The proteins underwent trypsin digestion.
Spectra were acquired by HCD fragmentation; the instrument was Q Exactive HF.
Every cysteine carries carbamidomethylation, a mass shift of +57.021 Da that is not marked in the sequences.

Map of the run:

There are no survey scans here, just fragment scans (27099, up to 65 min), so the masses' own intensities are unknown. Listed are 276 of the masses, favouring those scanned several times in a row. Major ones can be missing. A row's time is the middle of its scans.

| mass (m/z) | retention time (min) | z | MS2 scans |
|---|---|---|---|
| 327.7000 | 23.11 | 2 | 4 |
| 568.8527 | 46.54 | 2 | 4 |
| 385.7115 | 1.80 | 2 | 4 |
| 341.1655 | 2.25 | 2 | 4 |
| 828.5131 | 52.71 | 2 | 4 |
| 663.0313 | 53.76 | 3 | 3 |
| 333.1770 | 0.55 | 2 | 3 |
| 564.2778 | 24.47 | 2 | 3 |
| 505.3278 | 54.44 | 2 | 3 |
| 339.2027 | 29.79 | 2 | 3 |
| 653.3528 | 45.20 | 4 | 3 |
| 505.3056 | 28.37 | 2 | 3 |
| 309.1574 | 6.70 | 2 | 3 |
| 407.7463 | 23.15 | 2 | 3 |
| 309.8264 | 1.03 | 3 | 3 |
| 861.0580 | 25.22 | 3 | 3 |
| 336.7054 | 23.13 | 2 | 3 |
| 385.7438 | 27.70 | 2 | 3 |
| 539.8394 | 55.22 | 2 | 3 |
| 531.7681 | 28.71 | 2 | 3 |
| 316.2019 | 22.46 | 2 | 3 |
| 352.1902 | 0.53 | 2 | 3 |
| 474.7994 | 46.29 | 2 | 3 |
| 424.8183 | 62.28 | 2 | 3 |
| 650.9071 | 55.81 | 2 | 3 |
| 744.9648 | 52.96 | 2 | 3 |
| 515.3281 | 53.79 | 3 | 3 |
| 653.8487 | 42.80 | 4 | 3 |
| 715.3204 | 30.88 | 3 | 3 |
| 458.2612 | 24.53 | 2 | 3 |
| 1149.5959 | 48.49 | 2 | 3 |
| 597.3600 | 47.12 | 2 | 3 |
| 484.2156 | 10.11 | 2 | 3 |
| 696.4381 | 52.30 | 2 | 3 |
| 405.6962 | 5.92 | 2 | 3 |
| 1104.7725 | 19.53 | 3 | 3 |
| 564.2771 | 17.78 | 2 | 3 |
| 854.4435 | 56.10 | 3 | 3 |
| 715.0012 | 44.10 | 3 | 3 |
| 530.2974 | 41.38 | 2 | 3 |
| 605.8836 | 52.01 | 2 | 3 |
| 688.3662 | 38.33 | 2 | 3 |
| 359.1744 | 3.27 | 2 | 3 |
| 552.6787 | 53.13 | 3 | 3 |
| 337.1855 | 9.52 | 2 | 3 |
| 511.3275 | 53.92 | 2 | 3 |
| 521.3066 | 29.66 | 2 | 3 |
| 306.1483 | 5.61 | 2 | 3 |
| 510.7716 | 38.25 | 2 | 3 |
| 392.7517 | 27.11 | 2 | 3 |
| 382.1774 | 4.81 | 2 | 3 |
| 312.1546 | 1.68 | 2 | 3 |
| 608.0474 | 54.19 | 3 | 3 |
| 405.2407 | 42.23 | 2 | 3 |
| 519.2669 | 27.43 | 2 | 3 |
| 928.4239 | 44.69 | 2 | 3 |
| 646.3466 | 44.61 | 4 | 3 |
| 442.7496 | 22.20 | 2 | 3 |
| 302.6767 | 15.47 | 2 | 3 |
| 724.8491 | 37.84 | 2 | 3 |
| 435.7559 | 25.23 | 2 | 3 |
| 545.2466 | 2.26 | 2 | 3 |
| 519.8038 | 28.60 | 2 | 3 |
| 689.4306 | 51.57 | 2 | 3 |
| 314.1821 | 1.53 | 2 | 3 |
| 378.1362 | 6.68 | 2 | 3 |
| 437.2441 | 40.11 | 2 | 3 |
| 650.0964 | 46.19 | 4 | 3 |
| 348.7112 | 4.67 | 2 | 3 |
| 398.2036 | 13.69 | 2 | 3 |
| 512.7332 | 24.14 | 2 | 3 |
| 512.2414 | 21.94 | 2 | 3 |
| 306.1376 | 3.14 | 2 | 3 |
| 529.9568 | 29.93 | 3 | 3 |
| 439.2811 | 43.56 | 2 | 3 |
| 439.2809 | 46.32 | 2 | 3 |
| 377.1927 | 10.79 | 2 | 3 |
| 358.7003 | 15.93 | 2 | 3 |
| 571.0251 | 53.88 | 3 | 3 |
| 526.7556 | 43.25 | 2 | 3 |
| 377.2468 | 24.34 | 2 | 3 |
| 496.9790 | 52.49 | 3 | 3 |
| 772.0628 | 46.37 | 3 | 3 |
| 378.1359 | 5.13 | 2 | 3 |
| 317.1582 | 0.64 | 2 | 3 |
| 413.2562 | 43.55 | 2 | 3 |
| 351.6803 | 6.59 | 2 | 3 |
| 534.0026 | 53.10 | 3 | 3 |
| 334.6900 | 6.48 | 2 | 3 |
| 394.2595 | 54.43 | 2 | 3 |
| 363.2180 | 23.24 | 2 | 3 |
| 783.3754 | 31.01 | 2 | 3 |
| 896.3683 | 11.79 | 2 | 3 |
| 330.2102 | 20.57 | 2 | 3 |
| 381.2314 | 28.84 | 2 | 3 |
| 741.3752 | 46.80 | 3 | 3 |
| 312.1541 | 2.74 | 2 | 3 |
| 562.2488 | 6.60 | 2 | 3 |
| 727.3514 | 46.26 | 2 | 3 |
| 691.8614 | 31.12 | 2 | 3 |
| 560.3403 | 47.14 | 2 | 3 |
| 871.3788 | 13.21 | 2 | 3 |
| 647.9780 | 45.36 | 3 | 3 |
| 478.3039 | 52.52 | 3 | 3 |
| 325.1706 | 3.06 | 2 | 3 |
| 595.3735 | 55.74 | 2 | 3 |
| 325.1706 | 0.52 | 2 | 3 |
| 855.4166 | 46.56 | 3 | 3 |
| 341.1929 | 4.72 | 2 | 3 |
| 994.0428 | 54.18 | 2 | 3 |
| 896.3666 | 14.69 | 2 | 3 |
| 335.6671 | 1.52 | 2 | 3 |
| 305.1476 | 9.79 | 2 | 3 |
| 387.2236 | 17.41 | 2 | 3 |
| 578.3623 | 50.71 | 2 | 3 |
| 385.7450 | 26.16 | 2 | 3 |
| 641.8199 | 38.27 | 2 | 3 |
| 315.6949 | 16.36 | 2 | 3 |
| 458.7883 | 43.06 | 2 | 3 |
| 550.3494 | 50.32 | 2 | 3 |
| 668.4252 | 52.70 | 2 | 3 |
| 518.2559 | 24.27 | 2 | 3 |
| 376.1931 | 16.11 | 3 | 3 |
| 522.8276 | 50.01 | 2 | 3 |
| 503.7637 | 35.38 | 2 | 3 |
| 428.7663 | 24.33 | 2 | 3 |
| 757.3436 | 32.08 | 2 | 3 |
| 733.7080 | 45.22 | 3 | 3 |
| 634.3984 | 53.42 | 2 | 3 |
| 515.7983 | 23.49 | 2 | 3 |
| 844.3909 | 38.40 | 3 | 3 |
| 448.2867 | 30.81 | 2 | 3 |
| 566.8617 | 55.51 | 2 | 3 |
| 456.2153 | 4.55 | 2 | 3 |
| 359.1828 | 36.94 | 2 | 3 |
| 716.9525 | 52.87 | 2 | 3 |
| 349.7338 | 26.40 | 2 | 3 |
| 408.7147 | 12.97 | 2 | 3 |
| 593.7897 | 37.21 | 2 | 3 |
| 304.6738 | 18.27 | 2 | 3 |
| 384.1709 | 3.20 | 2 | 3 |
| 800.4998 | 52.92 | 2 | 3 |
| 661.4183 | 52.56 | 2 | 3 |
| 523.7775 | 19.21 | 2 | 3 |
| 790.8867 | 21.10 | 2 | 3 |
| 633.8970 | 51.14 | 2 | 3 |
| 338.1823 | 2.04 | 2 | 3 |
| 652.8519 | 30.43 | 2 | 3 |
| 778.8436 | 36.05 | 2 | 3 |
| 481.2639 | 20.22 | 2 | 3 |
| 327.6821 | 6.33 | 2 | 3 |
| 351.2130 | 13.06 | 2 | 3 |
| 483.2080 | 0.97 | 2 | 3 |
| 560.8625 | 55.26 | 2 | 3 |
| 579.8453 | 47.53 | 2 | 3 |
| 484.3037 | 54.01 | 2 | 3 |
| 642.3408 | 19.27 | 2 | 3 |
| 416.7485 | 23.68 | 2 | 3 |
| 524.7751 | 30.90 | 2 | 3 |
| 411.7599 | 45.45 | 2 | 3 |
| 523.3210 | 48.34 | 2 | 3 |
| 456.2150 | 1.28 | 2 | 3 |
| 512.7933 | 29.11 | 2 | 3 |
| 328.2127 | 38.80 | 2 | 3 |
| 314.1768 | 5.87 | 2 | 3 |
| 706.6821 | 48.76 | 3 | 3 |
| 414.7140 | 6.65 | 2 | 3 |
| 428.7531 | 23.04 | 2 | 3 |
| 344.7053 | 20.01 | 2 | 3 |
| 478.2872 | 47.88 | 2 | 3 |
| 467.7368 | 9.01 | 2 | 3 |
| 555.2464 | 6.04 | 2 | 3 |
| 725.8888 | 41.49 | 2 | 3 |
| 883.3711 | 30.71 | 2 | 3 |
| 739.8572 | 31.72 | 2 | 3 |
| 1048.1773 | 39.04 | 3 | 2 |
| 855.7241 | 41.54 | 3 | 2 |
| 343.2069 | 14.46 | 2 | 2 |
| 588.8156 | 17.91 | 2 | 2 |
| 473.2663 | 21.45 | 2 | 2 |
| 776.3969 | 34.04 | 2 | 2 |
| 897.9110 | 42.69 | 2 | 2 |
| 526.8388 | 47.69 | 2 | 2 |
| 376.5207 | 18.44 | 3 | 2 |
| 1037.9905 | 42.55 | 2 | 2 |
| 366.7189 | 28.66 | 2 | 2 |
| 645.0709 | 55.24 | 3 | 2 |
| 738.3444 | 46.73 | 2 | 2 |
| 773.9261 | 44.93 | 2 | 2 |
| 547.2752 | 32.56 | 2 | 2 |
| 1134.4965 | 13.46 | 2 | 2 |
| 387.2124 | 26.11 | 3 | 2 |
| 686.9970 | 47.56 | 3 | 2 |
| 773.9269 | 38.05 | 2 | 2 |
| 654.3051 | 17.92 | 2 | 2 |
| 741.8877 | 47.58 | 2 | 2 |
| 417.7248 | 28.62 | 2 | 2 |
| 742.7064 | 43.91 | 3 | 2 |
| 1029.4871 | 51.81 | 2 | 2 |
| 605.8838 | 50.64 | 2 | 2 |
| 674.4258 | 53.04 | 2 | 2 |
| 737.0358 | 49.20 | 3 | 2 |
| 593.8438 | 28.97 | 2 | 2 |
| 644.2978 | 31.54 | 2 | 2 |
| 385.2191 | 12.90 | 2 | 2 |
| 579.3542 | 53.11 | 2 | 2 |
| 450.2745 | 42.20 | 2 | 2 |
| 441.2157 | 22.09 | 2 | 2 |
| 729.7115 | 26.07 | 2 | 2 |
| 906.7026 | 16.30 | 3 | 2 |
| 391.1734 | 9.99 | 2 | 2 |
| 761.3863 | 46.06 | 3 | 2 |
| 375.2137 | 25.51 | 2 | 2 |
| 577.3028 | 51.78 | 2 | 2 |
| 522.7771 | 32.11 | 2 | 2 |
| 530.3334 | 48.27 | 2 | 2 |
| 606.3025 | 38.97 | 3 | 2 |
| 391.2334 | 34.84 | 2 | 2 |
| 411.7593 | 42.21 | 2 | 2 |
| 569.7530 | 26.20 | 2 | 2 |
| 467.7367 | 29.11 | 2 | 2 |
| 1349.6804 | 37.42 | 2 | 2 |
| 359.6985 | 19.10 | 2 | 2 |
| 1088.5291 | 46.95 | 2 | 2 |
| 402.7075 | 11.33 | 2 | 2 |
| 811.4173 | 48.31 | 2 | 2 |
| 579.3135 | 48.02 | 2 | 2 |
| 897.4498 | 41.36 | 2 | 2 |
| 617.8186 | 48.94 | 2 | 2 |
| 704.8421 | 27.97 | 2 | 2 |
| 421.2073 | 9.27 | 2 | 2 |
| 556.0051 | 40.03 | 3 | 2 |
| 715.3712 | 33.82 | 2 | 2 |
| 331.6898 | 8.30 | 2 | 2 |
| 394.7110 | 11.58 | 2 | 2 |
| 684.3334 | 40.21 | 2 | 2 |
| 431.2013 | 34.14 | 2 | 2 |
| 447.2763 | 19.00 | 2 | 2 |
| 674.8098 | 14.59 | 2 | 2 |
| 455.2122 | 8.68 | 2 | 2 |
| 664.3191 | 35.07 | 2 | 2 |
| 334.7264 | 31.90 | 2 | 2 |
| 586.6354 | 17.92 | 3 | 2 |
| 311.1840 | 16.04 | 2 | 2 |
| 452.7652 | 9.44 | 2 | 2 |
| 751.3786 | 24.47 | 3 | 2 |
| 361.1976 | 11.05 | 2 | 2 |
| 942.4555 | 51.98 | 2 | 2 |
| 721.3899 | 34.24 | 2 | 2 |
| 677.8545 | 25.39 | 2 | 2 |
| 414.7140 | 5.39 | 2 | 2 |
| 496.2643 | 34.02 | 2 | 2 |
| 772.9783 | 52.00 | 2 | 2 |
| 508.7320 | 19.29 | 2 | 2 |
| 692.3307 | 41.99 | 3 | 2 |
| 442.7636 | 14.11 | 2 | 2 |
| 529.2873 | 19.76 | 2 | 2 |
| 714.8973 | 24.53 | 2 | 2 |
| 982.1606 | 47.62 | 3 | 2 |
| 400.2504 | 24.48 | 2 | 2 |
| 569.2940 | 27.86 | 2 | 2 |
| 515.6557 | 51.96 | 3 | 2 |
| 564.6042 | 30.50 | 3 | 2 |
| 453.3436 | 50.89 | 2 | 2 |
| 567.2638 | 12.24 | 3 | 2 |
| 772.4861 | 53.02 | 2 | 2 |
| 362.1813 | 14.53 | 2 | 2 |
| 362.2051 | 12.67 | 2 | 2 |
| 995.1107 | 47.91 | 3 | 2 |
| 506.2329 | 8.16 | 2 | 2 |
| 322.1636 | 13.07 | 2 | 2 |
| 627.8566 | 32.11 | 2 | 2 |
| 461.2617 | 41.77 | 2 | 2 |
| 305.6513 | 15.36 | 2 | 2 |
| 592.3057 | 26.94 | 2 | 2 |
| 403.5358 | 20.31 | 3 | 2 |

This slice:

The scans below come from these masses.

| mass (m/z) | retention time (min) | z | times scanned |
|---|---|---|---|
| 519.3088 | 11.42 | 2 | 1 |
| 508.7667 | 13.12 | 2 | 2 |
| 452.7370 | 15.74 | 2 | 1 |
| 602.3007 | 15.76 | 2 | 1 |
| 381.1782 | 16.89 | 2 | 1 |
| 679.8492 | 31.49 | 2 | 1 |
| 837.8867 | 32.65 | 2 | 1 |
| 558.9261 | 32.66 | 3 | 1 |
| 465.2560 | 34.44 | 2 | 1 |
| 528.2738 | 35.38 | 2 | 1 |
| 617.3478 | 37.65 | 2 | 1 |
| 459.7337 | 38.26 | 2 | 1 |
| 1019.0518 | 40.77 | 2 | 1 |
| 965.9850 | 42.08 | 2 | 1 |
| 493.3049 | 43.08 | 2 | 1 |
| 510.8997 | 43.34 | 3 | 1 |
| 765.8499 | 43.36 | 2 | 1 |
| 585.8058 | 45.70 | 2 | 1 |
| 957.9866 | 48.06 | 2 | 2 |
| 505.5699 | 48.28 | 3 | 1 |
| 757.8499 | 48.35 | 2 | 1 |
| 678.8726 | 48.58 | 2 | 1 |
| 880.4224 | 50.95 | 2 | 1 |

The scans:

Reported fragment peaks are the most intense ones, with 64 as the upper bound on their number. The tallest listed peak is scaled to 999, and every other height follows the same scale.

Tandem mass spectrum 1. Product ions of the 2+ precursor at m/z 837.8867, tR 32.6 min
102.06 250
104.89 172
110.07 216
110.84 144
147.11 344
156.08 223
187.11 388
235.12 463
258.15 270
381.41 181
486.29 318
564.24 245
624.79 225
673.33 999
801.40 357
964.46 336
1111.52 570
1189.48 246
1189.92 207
Ion assignments: 102.06 E immonium, 110.07 H immonium, 147.11 y1, 187.11 a2, 235.12 PH internal, 258.15 y2-H2O, 486.29 y4, 564.24 b5, 624.79 y10++, 673.33 y11++, 801.40 y7, 964.46 y8, 1111.52 y9, 1189.48 b10
Proposed peptides:
1. DVDPHFYGEEPLEK, 99%

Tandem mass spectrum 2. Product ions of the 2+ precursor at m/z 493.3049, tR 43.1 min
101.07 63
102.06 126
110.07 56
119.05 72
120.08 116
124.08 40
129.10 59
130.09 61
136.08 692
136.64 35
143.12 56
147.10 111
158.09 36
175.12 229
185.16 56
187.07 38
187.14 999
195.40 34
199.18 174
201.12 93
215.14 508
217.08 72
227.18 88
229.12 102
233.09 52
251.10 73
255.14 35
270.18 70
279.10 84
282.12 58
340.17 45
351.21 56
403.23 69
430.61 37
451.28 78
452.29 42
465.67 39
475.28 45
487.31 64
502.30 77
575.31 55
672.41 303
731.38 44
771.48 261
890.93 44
Ion assignments: 158.09 y1-NH3, 175.12 y1, 187.14 a2, 201.12 LD-CO internal, 215.14 b2, 229.12 LD internal, 270.18 LVG internal, 403.23 y3, 502.30 y4, 672.41 y6, 771.48 y7
Proposed peptides:
1. TLVGIVLDR, 99%

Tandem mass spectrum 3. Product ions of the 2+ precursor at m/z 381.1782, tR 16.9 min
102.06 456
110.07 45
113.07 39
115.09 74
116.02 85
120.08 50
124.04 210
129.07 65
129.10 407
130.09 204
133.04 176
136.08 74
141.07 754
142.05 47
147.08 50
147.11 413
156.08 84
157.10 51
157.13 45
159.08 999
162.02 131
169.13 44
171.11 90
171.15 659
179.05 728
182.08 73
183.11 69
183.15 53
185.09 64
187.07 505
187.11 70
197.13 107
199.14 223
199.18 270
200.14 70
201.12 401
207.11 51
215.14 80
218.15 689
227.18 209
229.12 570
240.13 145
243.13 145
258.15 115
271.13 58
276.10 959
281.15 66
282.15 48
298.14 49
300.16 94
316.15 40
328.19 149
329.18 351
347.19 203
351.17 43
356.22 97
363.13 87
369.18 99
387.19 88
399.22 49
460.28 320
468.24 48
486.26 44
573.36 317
Ion assignments: 102.06 E immonium, 133.04 C(cam) immonium, 179.05 y1, 201.12 a2, 229.12 b2, 240.13 VAS-H2O internal, 258.15 VAS internal, 276.10 y2, 282.15 EVA-H2O internal, 300.16 EVA internal, 328.19 b3, 363.13 y3, 387.19 EVAS internal, 399.22 b4, 468.24 b5-H2O, 486.26 b5
Proposed peptides:
1. VEVASPC, 95%

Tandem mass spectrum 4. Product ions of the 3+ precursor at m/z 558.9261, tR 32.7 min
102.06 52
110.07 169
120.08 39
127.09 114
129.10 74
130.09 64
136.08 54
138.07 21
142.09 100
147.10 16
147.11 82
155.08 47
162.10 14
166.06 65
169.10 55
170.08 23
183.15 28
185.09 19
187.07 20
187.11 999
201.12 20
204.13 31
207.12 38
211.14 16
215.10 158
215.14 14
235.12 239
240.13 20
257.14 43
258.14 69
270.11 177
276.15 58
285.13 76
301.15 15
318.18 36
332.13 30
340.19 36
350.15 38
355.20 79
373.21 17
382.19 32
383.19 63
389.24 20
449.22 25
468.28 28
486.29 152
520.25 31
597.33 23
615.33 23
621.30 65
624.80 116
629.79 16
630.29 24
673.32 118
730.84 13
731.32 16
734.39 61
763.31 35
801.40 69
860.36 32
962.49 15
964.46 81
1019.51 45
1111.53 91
The same neutral mass as scan 1, at another charge and at about the same time. Recurring here: that scan's y1, y4, y7, y8, y9, y10++ and y11++.
Ion assignments: 102.06 E immonium, 110.07 H immonium, 120.08 F immonium, 129.10 y1-H2O, 130.09 y1-NH3, 136.08 Y immonium, 147.11 y1, 183.15 PL-CO internal, 187.07 GE internal, 187.11 a2, 207.12 PH-CO internal, 211.14 PL internal, 215.10 b2, 235.12 PH internal, 257.14 HF-CO internal, 258.14 y2-H2O, 276.15 y2, 285.13 HF internal, 340.19 EPL internal, 350.15 DPH internal, 382.19 PHF internal, 389.24 y3, 449.22 y11+++, 468.28 y4-H2O, 486.29 y4, 597.33 y5-H2O, 615.33 y5, 624.80 y10++, 673.32 y11++, 730.84 y12++, 801.40 y7, 964.46 y8, 1111.53 y9
Proposed peptides:
1. DVDPHFYGEEPLEK, 99%

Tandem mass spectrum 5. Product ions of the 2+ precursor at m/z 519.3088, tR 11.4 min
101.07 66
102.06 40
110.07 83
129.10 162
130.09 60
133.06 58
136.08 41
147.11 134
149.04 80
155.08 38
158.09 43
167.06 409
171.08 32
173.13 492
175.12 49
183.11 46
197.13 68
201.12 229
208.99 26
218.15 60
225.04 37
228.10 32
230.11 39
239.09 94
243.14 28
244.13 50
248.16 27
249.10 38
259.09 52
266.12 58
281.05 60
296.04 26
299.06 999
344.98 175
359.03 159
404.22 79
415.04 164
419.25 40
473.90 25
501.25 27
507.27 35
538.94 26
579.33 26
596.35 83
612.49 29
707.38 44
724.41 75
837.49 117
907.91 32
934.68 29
Ion assignments: 101.07 Q immonium, 110.07 H immonium, 129.10 y1-H2O, 130.09 y1-NH3, 147.11 y1, 173.13 a2, 183.11 b2-H2O, 201.12 b2, 218.15 y2, 419.25 y7++, 507.27 IQHQ internal, 579.33 b5, 596.35 y5, 707.38 b6, 724.41 y6, 837.49 y7
Proposed peptides:
1. TVIQHQLAK, 99%

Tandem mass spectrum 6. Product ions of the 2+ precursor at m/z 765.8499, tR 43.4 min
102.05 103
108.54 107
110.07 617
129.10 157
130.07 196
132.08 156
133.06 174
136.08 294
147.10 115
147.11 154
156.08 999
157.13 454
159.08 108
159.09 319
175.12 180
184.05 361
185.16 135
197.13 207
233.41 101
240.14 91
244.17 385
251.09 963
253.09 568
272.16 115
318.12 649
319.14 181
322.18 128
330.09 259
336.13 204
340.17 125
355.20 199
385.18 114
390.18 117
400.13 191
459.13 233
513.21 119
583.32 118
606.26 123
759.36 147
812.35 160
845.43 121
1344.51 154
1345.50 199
Ion assignments: 110.07 H immonium, 136.08 Y immonium, 156.08 y1, 253.09 b2, 319.14 y2, 336.13 b3-CH4SO, 390.18 y3, 400.13 b3, 513.21 b4, 606.26 y5, 812.35 b7
Proposed peptides:
1. DHM(ox)ILDALTDAYH, 99%

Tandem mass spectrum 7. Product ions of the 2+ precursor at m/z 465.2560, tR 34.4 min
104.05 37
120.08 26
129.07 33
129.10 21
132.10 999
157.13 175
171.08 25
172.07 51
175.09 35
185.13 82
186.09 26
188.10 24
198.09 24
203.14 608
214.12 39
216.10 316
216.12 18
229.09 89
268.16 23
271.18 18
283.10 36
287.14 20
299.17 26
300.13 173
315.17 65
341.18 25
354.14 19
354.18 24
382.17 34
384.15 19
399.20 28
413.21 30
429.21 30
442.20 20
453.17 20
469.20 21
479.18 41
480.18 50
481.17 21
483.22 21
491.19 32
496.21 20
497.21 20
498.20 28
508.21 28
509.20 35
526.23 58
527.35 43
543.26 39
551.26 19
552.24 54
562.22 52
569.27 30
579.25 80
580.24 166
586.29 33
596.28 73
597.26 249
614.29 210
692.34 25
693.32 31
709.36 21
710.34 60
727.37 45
Ion assignments: 129.07 GA internal, 132.10 y1, 172.07 NG internal, 185.13 y2-H2O, 186.09 GGA internal, 188.10 a2, 198.09 b2-H2O, 203.14 y2, 214.12 NV internal, 216.10 b2, 229.09 NGG internal, 299.17 GGAI internal, 300.13 NGGA internal, 315.17 b3, 429.21 b4, 469.20 b5-NH3, 526.23 b6-NH3, 543.26 b6, 586.29 a7, 596.28 b7-H2O, 597.26 b7-NH3, 614.29 b7, 709.36 b8-H2O, 710.34 b8-NH3, 727.37 b8
Proposed peptides:
1. TNVNGGAIAL, 99%

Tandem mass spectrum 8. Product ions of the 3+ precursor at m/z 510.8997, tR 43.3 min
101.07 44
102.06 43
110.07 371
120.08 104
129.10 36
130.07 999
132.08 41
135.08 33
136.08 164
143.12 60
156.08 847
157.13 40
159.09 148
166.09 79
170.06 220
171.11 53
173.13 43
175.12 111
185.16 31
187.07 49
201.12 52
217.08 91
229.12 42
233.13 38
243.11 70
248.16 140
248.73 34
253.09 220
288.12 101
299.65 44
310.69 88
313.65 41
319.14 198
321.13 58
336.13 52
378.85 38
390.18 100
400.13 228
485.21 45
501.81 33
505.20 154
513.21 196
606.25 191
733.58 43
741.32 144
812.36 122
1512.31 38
The same neutral mass as scan 6, in a different charge state and at about the same time. The peaks in common include that scan's b2, b3, b4, b7, y1, y2, y3 and y5.
Ion assignments: 110.07 H immonium, 136.08 Y immonium, 156.08 y1, 187.07 DA internal, 201.12 LD-CO internal, 217.08 TD internal, 229.12 LD internal, 253.09 b2, 288.12 TDA internal, 319.14 y2, 336.13 b3-CH4SO, 390.18 y3, 400.13 b3, 485.21 a4, 505.20 y4, 513.21 b4, 606.25 y5, 741.32 b6, 812.36 b7
Proposed peptides:
1. DHM(ox)ILDALTDAYH, 99%

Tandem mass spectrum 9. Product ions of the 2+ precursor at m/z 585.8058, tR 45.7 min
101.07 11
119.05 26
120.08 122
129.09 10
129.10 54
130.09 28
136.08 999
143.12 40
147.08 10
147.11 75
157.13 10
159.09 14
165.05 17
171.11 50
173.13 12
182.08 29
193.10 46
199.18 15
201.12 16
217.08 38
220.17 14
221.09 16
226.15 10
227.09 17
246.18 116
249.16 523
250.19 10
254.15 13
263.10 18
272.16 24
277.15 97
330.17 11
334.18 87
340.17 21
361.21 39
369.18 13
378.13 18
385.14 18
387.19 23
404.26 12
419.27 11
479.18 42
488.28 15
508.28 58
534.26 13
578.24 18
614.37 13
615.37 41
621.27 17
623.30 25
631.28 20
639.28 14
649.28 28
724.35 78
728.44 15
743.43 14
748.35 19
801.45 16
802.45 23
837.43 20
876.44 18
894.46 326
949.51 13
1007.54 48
Ion assignments: 120.08 F immonium, 129.10 y1-H2O, 130.09 y1-NH3, 136.08 Y immonium, 143.12 LG-CO internal, 147.11 y1, 171.11 LG internal, 217.08 TD internal, 246.18 y2, 249.16 a2, 254.15 GLT-H2O internal, 263.10 DF internal, 272.16 GLT internal, 277.15 b2, 330.17 LTD internal, 334.18 b3, 361.21 y3, 378.13 DFD internal, 387.19 GLTD internal, 479.18 TDFD internal, 508.28 y4, 623.30 y5, 724.35 y6, 837.43 y7, 876.44 y8-H2O, 894.46 y8, 1007.54 y9
Proposed peptides:
1. YLGLTDFDVK, 99%

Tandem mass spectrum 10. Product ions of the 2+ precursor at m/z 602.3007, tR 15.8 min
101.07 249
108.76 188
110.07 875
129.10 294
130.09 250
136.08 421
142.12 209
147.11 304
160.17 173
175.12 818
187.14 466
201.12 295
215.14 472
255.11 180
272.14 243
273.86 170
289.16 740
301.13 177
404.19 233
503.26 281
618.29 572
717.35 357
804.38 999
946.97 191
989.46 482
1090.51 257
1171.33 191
Ion assignments: 101.07 Q immonium, 175.12 y1, 187.14 a2, 215.14 b2, 272.14 y3-NH3, 289.16 y3, 404.19 y4, 503.26 y5, 618.29 y6, 717.35 y7, 804.38 y8, 989.46 y10, 1090.51 y11
Proposed peptides:
1. ITGQSVDVDGGR, 99%

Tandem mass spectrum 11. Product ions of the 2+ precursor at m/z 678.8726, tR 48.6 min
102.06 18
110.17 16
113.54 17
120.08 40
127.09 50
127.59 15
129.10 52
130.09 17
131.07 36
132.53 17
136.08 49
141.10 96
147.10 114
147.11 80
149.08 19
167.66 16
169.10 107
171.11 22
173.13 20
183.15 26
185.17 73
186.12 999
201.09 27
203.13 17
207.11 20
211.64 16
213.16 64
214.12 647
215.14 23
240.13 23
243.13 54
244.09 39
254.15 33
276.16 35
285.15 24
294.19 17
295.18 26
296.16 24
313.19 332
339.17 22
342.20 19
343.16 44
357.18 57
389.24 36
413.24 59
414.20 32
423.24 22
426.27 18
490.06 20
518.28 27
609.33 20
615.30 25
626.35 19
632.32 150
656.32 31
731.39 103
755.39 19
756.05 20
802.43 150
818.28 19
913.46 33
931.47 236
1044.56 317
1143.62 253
Ion assignments: 102.06 E immonium, 129.10 y1-H2O, 130.09 y1-NH3, 147.11 y1, 171.11 AV internal, 185.17 VL-CO internal, 186.12 a2, 201.09 EA internal, 213.16 VL internal, 214.12 b2, 215.14 LE-CO internal, 243.13 LE internal, 244.09 NE internal, 276.16 y2, 285.15 AVN internal, 295.18 b3-H2O, 296.16 b3-NH3, 313.19 b3, 339.17 NEL-H2O internal, 342.20 VLE internal, 343.16 VNE internal, 357.18 NEL internal, 389.24 y3, 413.24 VLEA internal, 414.20 EAVN internal, 426.27 b4, 518.28 y4, 609.33 b6-NH3, 615.30 y5-NH3, 626.35 b6, 632.32 y5, 731.39 y6, 802.43 y7, 913.46 y8-H2O, 931.47 y8, 1044.56 y9, 1143.62 y10
Proposed peptides:
1. NVVLEAVNELEK, 99%

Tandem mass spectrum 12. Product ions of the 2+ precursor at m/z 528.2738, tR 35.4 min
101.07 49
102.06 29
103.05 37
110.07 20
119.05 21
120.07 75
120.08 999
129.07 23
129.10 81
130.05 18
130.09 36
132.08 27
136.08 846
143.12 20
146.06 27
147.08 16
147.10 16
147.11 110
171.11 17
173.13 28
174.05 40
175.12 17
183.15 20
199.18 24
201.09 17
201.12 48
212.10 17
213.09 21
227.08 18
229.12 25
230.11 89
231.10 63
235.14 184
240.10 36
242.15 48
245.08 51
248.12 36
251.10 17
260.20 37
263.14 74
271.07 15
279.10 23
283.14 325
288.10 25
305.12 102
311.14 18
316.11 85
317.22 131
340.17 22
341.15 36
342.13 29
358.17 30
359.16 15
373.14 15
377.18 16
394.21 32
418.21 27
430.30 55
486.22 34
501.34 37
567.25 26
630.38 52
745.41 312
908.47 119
Ion assignments: 102.06 E immonium, 120.08 F immonium, 129.10 y1-H2O, 130.09 y1-NH3, 136.08 Y immonium, 143.12 LG-CO internal, 147.11 y1, 171.11 LG internal, 201.09 EA internal, 242.15 ALG internal, 245.08 DE internal, 251.10 YD-CO internal, 260.20 y2, 279.10 YD internal, 283.14 a2, 311.14 b2, 316.11 DEA internal, 317.22 y3, 430.30 y4, 501.34 y5, 630.38 y6, 745.41 y7, 908.47 y8
Proposed peptides:
1. FYDEALGLK, 99%

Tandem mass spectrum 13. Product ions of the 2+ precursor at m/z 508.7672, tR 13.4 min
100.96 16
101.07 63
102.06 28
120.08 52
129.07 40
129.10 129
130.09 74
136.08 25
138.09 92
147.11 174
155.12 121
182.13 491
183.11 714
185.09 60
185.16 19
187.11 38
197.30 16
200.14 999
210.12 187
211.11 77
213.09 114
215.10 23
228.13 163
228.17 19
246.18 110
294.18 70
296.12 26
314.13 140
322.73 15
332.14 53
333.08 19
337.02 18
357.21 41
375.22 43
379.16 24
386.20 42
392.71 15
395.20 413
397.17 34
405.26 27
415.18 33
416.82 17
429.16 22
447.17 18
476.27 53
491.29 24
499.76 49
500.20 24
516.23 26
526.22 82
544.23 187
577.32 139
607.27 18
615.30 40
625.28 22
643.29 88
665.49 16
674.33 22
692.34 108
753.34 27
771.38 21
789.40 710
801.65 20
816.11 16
Ion assignments: 101.07 a1, 102.06 E immonium, 129.10 y1-H2O, 130.09 y1-NH3, 147.11 y1, 185.09 PD-CO internal, 200.14 a2, 210.12 b2-H2O, 211.11 b2-NH3, 213.09 PD internal, 228.13 b2, 228.17 y2-H2O, 246.18 y2, 296.12 PDT-H2O internal, 314.13 PDT internal, 332.14 TTE internal, 357.21 y3-H2O, 375.22 y3, 386.20 y7-H2O++, 395.20 y7++, 415.18 PDTT internal, 447.17 DTTE internal, 476.27 y4, 499.76 precursor-H2O++, 544.23 PDTTE internal, 577.32 y5, 625.28 b6-NH3, 643.29 PDTTEV internal, 674.33 y6-H2O, 692.34 y6, 753.34 b7-H2O, 789.40 y7
Proposed peptides:
1. QVPDTTEVK, 99%

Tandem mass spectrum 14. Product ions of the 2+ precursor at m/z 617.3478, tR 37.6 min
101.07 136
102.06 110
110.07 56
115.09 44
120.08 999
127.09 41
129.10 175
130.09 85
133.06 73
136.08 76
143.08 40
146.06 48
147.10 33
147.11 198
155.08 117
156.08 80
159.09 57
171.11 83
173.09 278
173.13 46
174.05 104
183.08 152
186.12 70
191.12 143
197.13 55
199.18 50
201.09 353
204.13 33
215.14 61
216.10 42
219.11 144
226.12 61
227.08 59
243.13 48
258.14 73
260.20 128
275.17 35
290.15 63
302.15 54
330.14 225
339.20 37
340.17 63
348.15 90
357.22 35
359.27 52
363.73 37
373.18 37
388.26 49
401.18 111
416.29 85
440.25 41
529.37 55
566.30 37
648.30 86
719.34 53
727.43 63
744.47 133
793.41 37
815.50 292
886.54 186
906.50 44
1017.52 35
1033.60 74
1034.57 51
Ion assignments: 101.07 Q immonium, 102.06 a1, 115.09 AA-CO internal, 120.08 F immonium, 129.10 y1-H2O, 130.09 y1-NH3, 143.08 AA internal, 147.11 y1, 171.11 LG internal, 173.09 a2, 183.08 b2-H2O, 191.12 AF-CO internal, 201.09 b2, 216.10 QS internal, 219.11 AF internal, 258.14 SLG internal, 260.20 y2, 290.15 AFA internal, 330.14 b3-H2O, 348.15 b3, 357.22 SLGV internal, 359.27 y3, 363.73 y7-H2O++, 401.18 b4-H2O, 416.29 y4, 529.37 y5, 727.43 y7-NH3, 744.47 y7, 815.50 y8, 886.54 y9, 1033.60 y10
Proposed peptides:
1. EAFAAQSLGVIK, 99%

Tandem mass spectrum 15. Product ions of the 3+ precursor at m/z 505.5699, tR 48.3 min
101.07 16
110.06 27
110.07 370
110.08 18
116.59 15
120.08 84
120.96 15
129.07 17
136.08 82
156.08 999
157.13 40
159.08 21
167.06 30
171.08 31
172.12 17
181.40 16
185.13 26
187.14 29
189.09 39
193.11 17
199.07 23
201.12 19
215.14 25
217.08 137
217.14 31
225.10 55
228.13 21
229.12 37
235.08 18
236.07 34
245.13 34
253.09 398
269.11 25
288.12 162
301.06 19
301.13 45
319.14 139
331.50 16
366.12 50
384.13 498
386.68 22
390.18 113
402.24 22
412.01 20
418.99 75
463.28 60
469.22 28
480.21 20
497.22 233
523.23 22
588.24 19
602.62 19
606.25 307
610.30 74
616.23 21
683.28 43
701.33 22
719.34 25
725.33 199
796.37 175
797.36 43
Relative to scan 8, this peptide measures about 15.99 Da lighter. Shared peaks include that scan's b2, y1, y2, y3 and y5. Moved by the same mass: scan 8's b3 to 384.13, b4 to 497.22, b6 to 725.33, b7 to 796.37.
Ion assignments: 110.07 H immonium, 136.08 Y immonium, 156.08 y1, 157.13 AL-CO internal, 185.13 AL internal, 187.14 LT-CO internal, 189.09 TD-CO internal, 199.07 TD-H2O internal, 201.12 LD-CO internal, 215.14 LT internal, 217.08 TD internal, 217.14 MI-CO internal, 225.10 a2, 229.12 LD internal, 235.08 b2-H2O, 245.13 MI internal, 253.09 b2, 269.11 HM internal, 288.12 TDA internal, 301.13 y2-H2O, 319.14 y2, 366.12 b3-H2O, 384.13 b3, 386.68 y7-H2O++, 390.18 y3, 469.22 a4, 497.22 b4, 588.24 y5-H2O, 606.25 y5, 610.30 b5, 701.33 y6-H2O, 719.34 y6, 725.33 b6, 796.37 b7
Proposed peptides:
1. DHMILDALTDAYH, 99%

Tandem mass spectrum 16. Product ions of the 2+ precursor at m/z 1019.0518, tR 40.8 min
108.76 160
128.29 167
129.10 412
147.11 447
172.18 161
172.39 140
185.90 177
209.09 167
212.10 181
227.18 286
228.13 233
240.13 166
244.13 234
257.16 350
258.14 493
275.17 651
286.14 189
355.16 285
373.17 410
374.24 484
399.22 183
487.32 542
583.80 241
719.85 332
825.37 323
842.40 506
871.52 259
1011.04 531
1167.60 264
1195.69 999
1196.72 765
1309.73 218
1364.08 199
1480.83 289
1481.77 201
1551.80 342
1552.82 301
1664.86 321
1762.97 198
Ion assignments: none made
Proposed peptides: no confident match

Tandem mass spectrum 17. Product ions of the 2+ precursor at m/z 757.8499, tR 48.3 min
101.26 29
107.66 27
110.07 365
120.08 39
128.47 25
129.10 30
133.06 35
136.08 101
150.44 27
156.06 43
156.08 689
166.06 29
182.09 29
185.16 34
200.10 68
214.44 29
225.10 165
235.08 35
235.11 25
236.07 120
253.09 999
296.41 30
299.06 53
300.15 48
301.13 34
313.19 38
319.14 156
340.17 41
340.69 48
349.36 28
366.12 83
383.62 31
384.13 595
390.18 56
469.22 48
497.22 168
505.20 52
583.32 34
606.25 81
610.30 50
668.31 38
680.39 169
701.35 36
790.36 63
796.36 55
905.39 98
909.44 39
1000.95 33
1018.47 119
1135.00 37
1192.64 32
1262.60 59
Same neutral mass as scan 15, in a different charge state and at about the same time. The peaks in common include that scan's b3, b4, b5, b7, y1, y2, y3 and y5.
Ion assignments: 110.07 H immonium, 136.08 Y immonium, 156.08 y1, 225.10 a2, 235.08 b2-H2O, 253.09 b2, 300.15 LDA internal, 301.13 y2-H2O, 319.14 y2, 366.12 b3-H2O, 384.13 b3, 390.18 y3, 469.22 a4, 497.22 b4, 505.20 y4, 606.25 y5, 610.30 b5, 790.36 y7, 796.36 b7, 905.39 y8, 909.44 b8, 1018.47 y9, 1262.60 y11
Proposed peptides:
1. DHMILDALTDAYH, 99%

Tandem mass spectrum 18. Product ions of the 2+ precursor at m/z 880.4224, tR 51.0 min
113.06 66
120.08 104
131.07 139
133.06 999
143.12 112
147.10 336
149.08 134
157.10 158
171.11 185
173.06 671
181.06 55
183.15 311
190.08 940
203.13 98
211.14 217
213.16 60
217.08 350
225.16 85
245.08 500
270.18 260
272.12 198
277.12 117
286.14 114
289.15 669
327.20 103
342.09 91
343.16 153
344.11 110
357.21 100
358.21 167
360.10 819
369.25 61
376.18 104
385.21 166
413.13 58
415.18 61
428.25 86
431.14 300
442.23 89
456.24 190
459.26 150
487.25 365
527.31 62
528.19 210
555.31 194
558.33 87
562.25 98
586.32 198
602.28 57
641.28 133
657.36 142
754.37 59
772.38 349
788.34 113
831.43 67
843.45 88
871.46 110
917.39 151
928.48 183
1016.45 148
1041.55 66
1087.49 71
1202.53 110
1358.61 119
Ion assignments: 120.08 F immonium, 133.06 y1, 143.12 VA-CO internal, 157.10 VG internal, 171.11 VA internal, 173.06 y2-NH3, 183.15 PI-CO internal, 190.08 y2, 211.14 PI internal, 213.16 IV internal, 217.08 a2, 245.08 b2, 270.18 VGI internal, 272.12 y3-NH3, 277.12 FE internal, 286.14 VAD internal, 289.15 y3, 327.20 GIVG internal, 342.09 b3-H2O, 343.16 ADVG internal, 358.21 PIF internal, 360.10 b3, 369.25 VGIV internal, 376.18 FEV internal, 385.21 y4-NH3, 413.13 b4-H2O, 415.18 EVAD internal, 431.14 b4, 442.23 y5-NH3, 459.26 y5, 487.25 PIFE internal, 528.19 b5, 586.32 PIFEV internal, 641.28 b6, 657.36 PIFEVA internal, 788.34 b7, 843.45 y9, 917.39 b8, 1016.45 b9, 1087.49 b10, 1202.53 b11, 1358.61 b13
Proposed peptides:
1. DEDAPIFEVADVGIVGN, 99%

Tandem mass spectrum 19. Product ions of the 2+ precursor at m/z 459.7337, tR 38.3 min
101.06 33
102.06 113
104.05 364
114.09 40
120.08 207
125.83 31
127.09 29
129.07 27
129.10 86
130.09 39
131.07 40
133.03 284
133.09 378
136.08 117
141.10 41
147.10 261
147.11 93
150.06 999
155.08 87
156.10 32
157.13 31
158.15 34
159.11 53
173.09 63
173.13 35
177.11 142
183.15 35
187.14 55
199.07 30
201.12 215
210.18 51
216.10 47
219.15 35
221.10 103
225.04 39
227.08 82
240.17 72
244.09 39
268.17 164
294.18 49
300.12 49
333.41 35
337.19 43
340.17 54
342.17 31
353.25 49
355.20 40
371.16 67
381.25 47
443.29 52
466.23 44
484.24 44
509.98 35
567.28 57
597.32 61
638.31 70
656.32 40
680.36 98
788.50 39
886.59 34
Ion assignments: 102.06 E immonium, 104.05 M immonium, 150.06 y1, 183.15 a2, 221.10 y2, 240.17 a3, 268.17 b3, 353.25 a4, 355.20 PGIS internal, 381.25 b4, 597.32 b6, 680.36 b7-H2O
Proposed peptides:
1. LPGISETAM, 98%

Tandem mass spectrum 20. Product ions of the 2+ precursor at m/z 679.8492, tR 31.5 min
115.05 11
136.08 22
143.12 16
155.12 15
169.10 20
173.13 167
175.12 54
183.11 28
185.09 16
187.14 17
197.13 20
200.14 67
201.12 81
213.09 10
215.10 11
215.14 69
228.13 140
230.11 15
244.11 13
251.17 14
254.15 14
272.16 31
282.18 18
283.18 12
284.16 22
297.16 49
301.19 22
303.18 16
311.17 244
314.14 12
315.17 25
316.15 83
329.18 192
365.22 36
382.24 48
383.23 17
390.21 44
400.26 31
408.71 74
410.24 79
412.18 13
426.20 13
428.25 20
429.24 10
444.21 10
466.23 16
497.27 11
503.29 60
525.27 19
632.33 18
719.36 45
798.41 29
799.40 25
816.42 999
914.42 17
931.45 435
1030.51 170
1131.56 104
Ion assignments: 115.05 b2, 173.13 TV-CO internal, 175.12 y1, 183.11 TV-H2O internal, 185.09 PS internal, 187.14 IT-CO internal, 197.13 IT-H2O internal, 200.14 a3, 201.12 TV internal, 213.09 DP internal, 215.10 VD internal, 215.14 IT internal, 228.13 b3, 254.15 GIT-H2O internal, 272.16 GIT internal, 301.19 a4, 303.18 y2, 311.17 b4-H2O, 314.14 PSE internal, 316.15 TVD internal, 329.18 b4, 390.21 y3, 400.26 a5, 408.71 y7++, 410.24 b5-H2O, 428.25 b5, 466.23 y8++, 503.29 y4, 525.27 b6-H2O, 632.33 y5, 719.36 y6, 798.41 y7-H2O, 799.40 y7-NH3, 816.42 y7, 914.42 y8-NH3, 931.45 y8, 1030.51 y9, 1131.56 y10
Proposed peptides:
1. GGITVDPSELSQR, 99%

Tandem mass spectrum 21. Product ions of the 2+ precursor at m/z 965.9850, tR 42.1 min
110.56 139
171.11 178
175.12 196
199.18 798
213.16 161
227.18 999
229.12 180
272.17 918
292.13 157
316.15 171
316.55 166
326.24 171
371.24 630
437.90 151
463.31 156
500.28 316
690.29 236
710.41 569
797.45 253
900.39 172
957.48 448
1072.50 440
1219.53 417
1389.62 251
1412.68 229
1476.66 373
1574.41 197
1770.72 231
Ion assignments: 171.11 GL internal, 175.12 y1, 199.18 a2, 213.16 IV internal, 227.18 b2, 229.12 VE internal, 272.17 y2, 326.24 b3, 371.24 y3, 500.28 y4, 710.41 y6, 797.45 y7, 957.48 y8, 1072.50 y9, 1219.53 y10, 1389.62 y12, 1412.68 y13-CH4SO, 1476.66 y13
Proposed peptides:
1. LIVESGLM(ox)DCSPIEVPR, 99%

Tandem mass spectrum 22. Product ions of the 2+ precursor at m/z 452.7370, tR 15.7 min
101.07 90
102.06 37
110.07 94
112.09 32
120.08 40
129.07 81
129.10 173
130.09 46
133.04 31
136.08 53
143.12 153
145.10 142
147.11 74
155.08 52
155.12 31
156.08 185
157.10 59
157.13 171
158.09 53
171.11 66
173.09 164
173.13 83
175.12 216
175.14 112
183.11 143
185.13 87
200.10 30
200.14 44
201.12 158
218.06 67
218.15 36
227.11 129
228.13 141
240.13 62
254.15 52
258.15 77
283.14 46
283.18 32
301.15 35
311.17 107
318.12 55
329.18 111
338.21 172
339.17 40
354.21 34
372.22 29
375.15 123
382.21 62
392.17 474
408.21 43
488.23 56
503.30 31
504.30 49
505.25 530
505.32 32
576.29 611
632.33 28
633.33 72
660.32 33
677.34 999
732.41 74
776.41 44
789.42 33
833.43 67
Ion assignments: 101.07 a2, 112.09 R-NH3 immonium, 129.07 b2, 129.10 GV-CO internal, 133.04 C(cam) immonium, 143.12 IG-CO internal, 145.10 TA-CO internal, 155.08 TA-H2O internal, 157.10 GV internal, 157.13 AI-CO internal, 158.09 y1-NH3, 171.11 IG internal, 173.09 TA internal, 173.13 VT-CO internal, 175.12 y1, 183.11 VT-H2O internal, 185.13 AI internal, 200.14 a3, 201.12 VT internal, 218.06 GC internal, 228.13 b3, 240.13 GVT-H2O internal, 258.15 GVT internal, 311.17 b4-H2O, 318.12 y2-NH3, 329.18 b4, 339.17 y6++, 375.15 y3-NH3, 382.21 b5-H2O, 392.17 y3, 408.21 y8-H2O++, 488.23 y4-NH3, 505.25 y4, 576.29 y5, 660.32 y6-NH3, 677.34 y6, 776.41 y7, 833.43 y8
Proposed peptides:
1. AGVTAIGCR, 99%

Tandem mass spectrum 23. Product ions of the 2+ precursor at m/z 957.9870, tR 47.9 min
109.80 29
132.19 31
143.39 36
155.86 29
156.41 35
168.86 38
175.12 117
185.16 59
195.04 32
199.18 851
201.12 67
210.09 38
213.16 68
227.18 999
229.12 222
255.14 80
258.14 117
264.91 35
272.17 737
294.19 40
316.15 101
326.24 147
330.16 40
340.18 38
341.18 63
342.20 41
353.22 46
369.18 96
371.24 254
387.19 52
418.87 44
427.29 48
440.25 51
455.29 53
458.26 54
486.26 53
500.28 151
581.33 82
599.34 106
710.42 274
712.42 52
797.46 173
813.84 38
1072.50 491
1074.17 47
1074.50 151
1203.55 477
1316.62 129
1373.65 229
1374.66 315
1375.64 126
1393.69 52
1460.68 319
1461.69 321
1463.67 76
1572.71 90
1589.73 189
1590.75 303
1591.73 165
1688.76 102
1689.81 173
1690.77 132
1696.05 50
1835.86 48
Compared with scan 21, this peptide measures about 16.00 Da lighter. Shared peaks include that scan's b3, y1, y2, y3, y4, y6, y7 and y9. Moved by the same mass: scan 21's y10 to 1203.55, y12 to 1373.65, y13 to 1460.68.
Ion assignments: 175.12 y1, 185.16 IV-CO internal, 199.18 a2, 201.12 VE-CO internal, 213.16 IV internal, 227.18 b2, 229.12 VE internal, 255.14 y2-NH3, 258.14 SGL internal, 272.17 y2, 316.15 VES internal, 326.24 b3, 340.18 PIE internal, 342.20 IVE internal, 371.24 y3, 387.19 ESGL internal, 427.29 a4, 455.29 b4, 500.28 y4, 581.33 b6-H2O, 599.34 b6, 710.42 y6, 712.42 b7, 797.46 y7, 1072.50 y9, 1203.55 y10, 1373.65 y12, 1374.66 y12 isotope, 1460.68 y13, 1461.69 y13 isotope, 1572.71 y14-NH3, 1589.73 y14
Proposed peptides:
1. LIVESGLMDCSPIEVPR, 99%

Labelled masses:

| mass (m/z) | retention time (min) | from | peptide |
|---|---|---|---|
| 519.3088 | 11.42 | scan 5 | TVIQHQLAK |
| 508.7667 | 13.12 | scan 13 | QVPDTTEVK |
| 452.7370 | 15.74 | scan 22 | AGVTAIGCR |
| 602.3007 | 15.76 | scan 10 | ITGQSVDVDGGR |
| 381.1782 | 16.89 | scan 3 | VEVASPC |
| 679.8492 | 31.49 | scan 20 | GGITVDPSELSQR |
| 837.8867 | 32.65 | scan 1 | DVDPHFYGEEPLEK |
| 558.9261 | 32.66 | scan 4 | DVDPHFYGEEPLEK |
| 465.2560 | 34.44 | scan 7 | TNVNGGAIAL |
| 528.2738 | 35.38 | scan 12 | FYDEALGLK |
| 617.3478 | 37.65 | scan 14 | EAFAAQSLGVIK |
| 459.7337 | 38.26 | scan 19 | LPGISETAM |
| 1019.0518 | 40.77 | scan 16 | no label |
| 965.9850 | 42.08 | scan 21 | LIVESGLM(ox)DCSPIEVPR |
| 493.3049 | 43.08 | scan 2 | TLVGIVLDR |
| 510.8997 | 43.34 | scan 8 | DHM(ox)ILDALTDAYH |
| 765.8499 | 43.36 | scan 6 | DHM(ox)ILDALTDAYH |
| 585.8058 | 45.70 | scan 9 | YLGLTDFDVK |
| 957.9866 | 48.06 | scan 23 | LIVESGLMDCSPIEVPR |
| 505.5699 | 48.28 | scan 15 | DHMILDALTDAYH |
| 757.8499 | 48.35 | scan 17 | DHMILDALTDAYH |
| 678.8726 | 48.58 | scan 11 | NVVLEAVNELEK |
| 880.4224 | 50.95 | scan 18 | DEDAPIFEVADVGIVGN |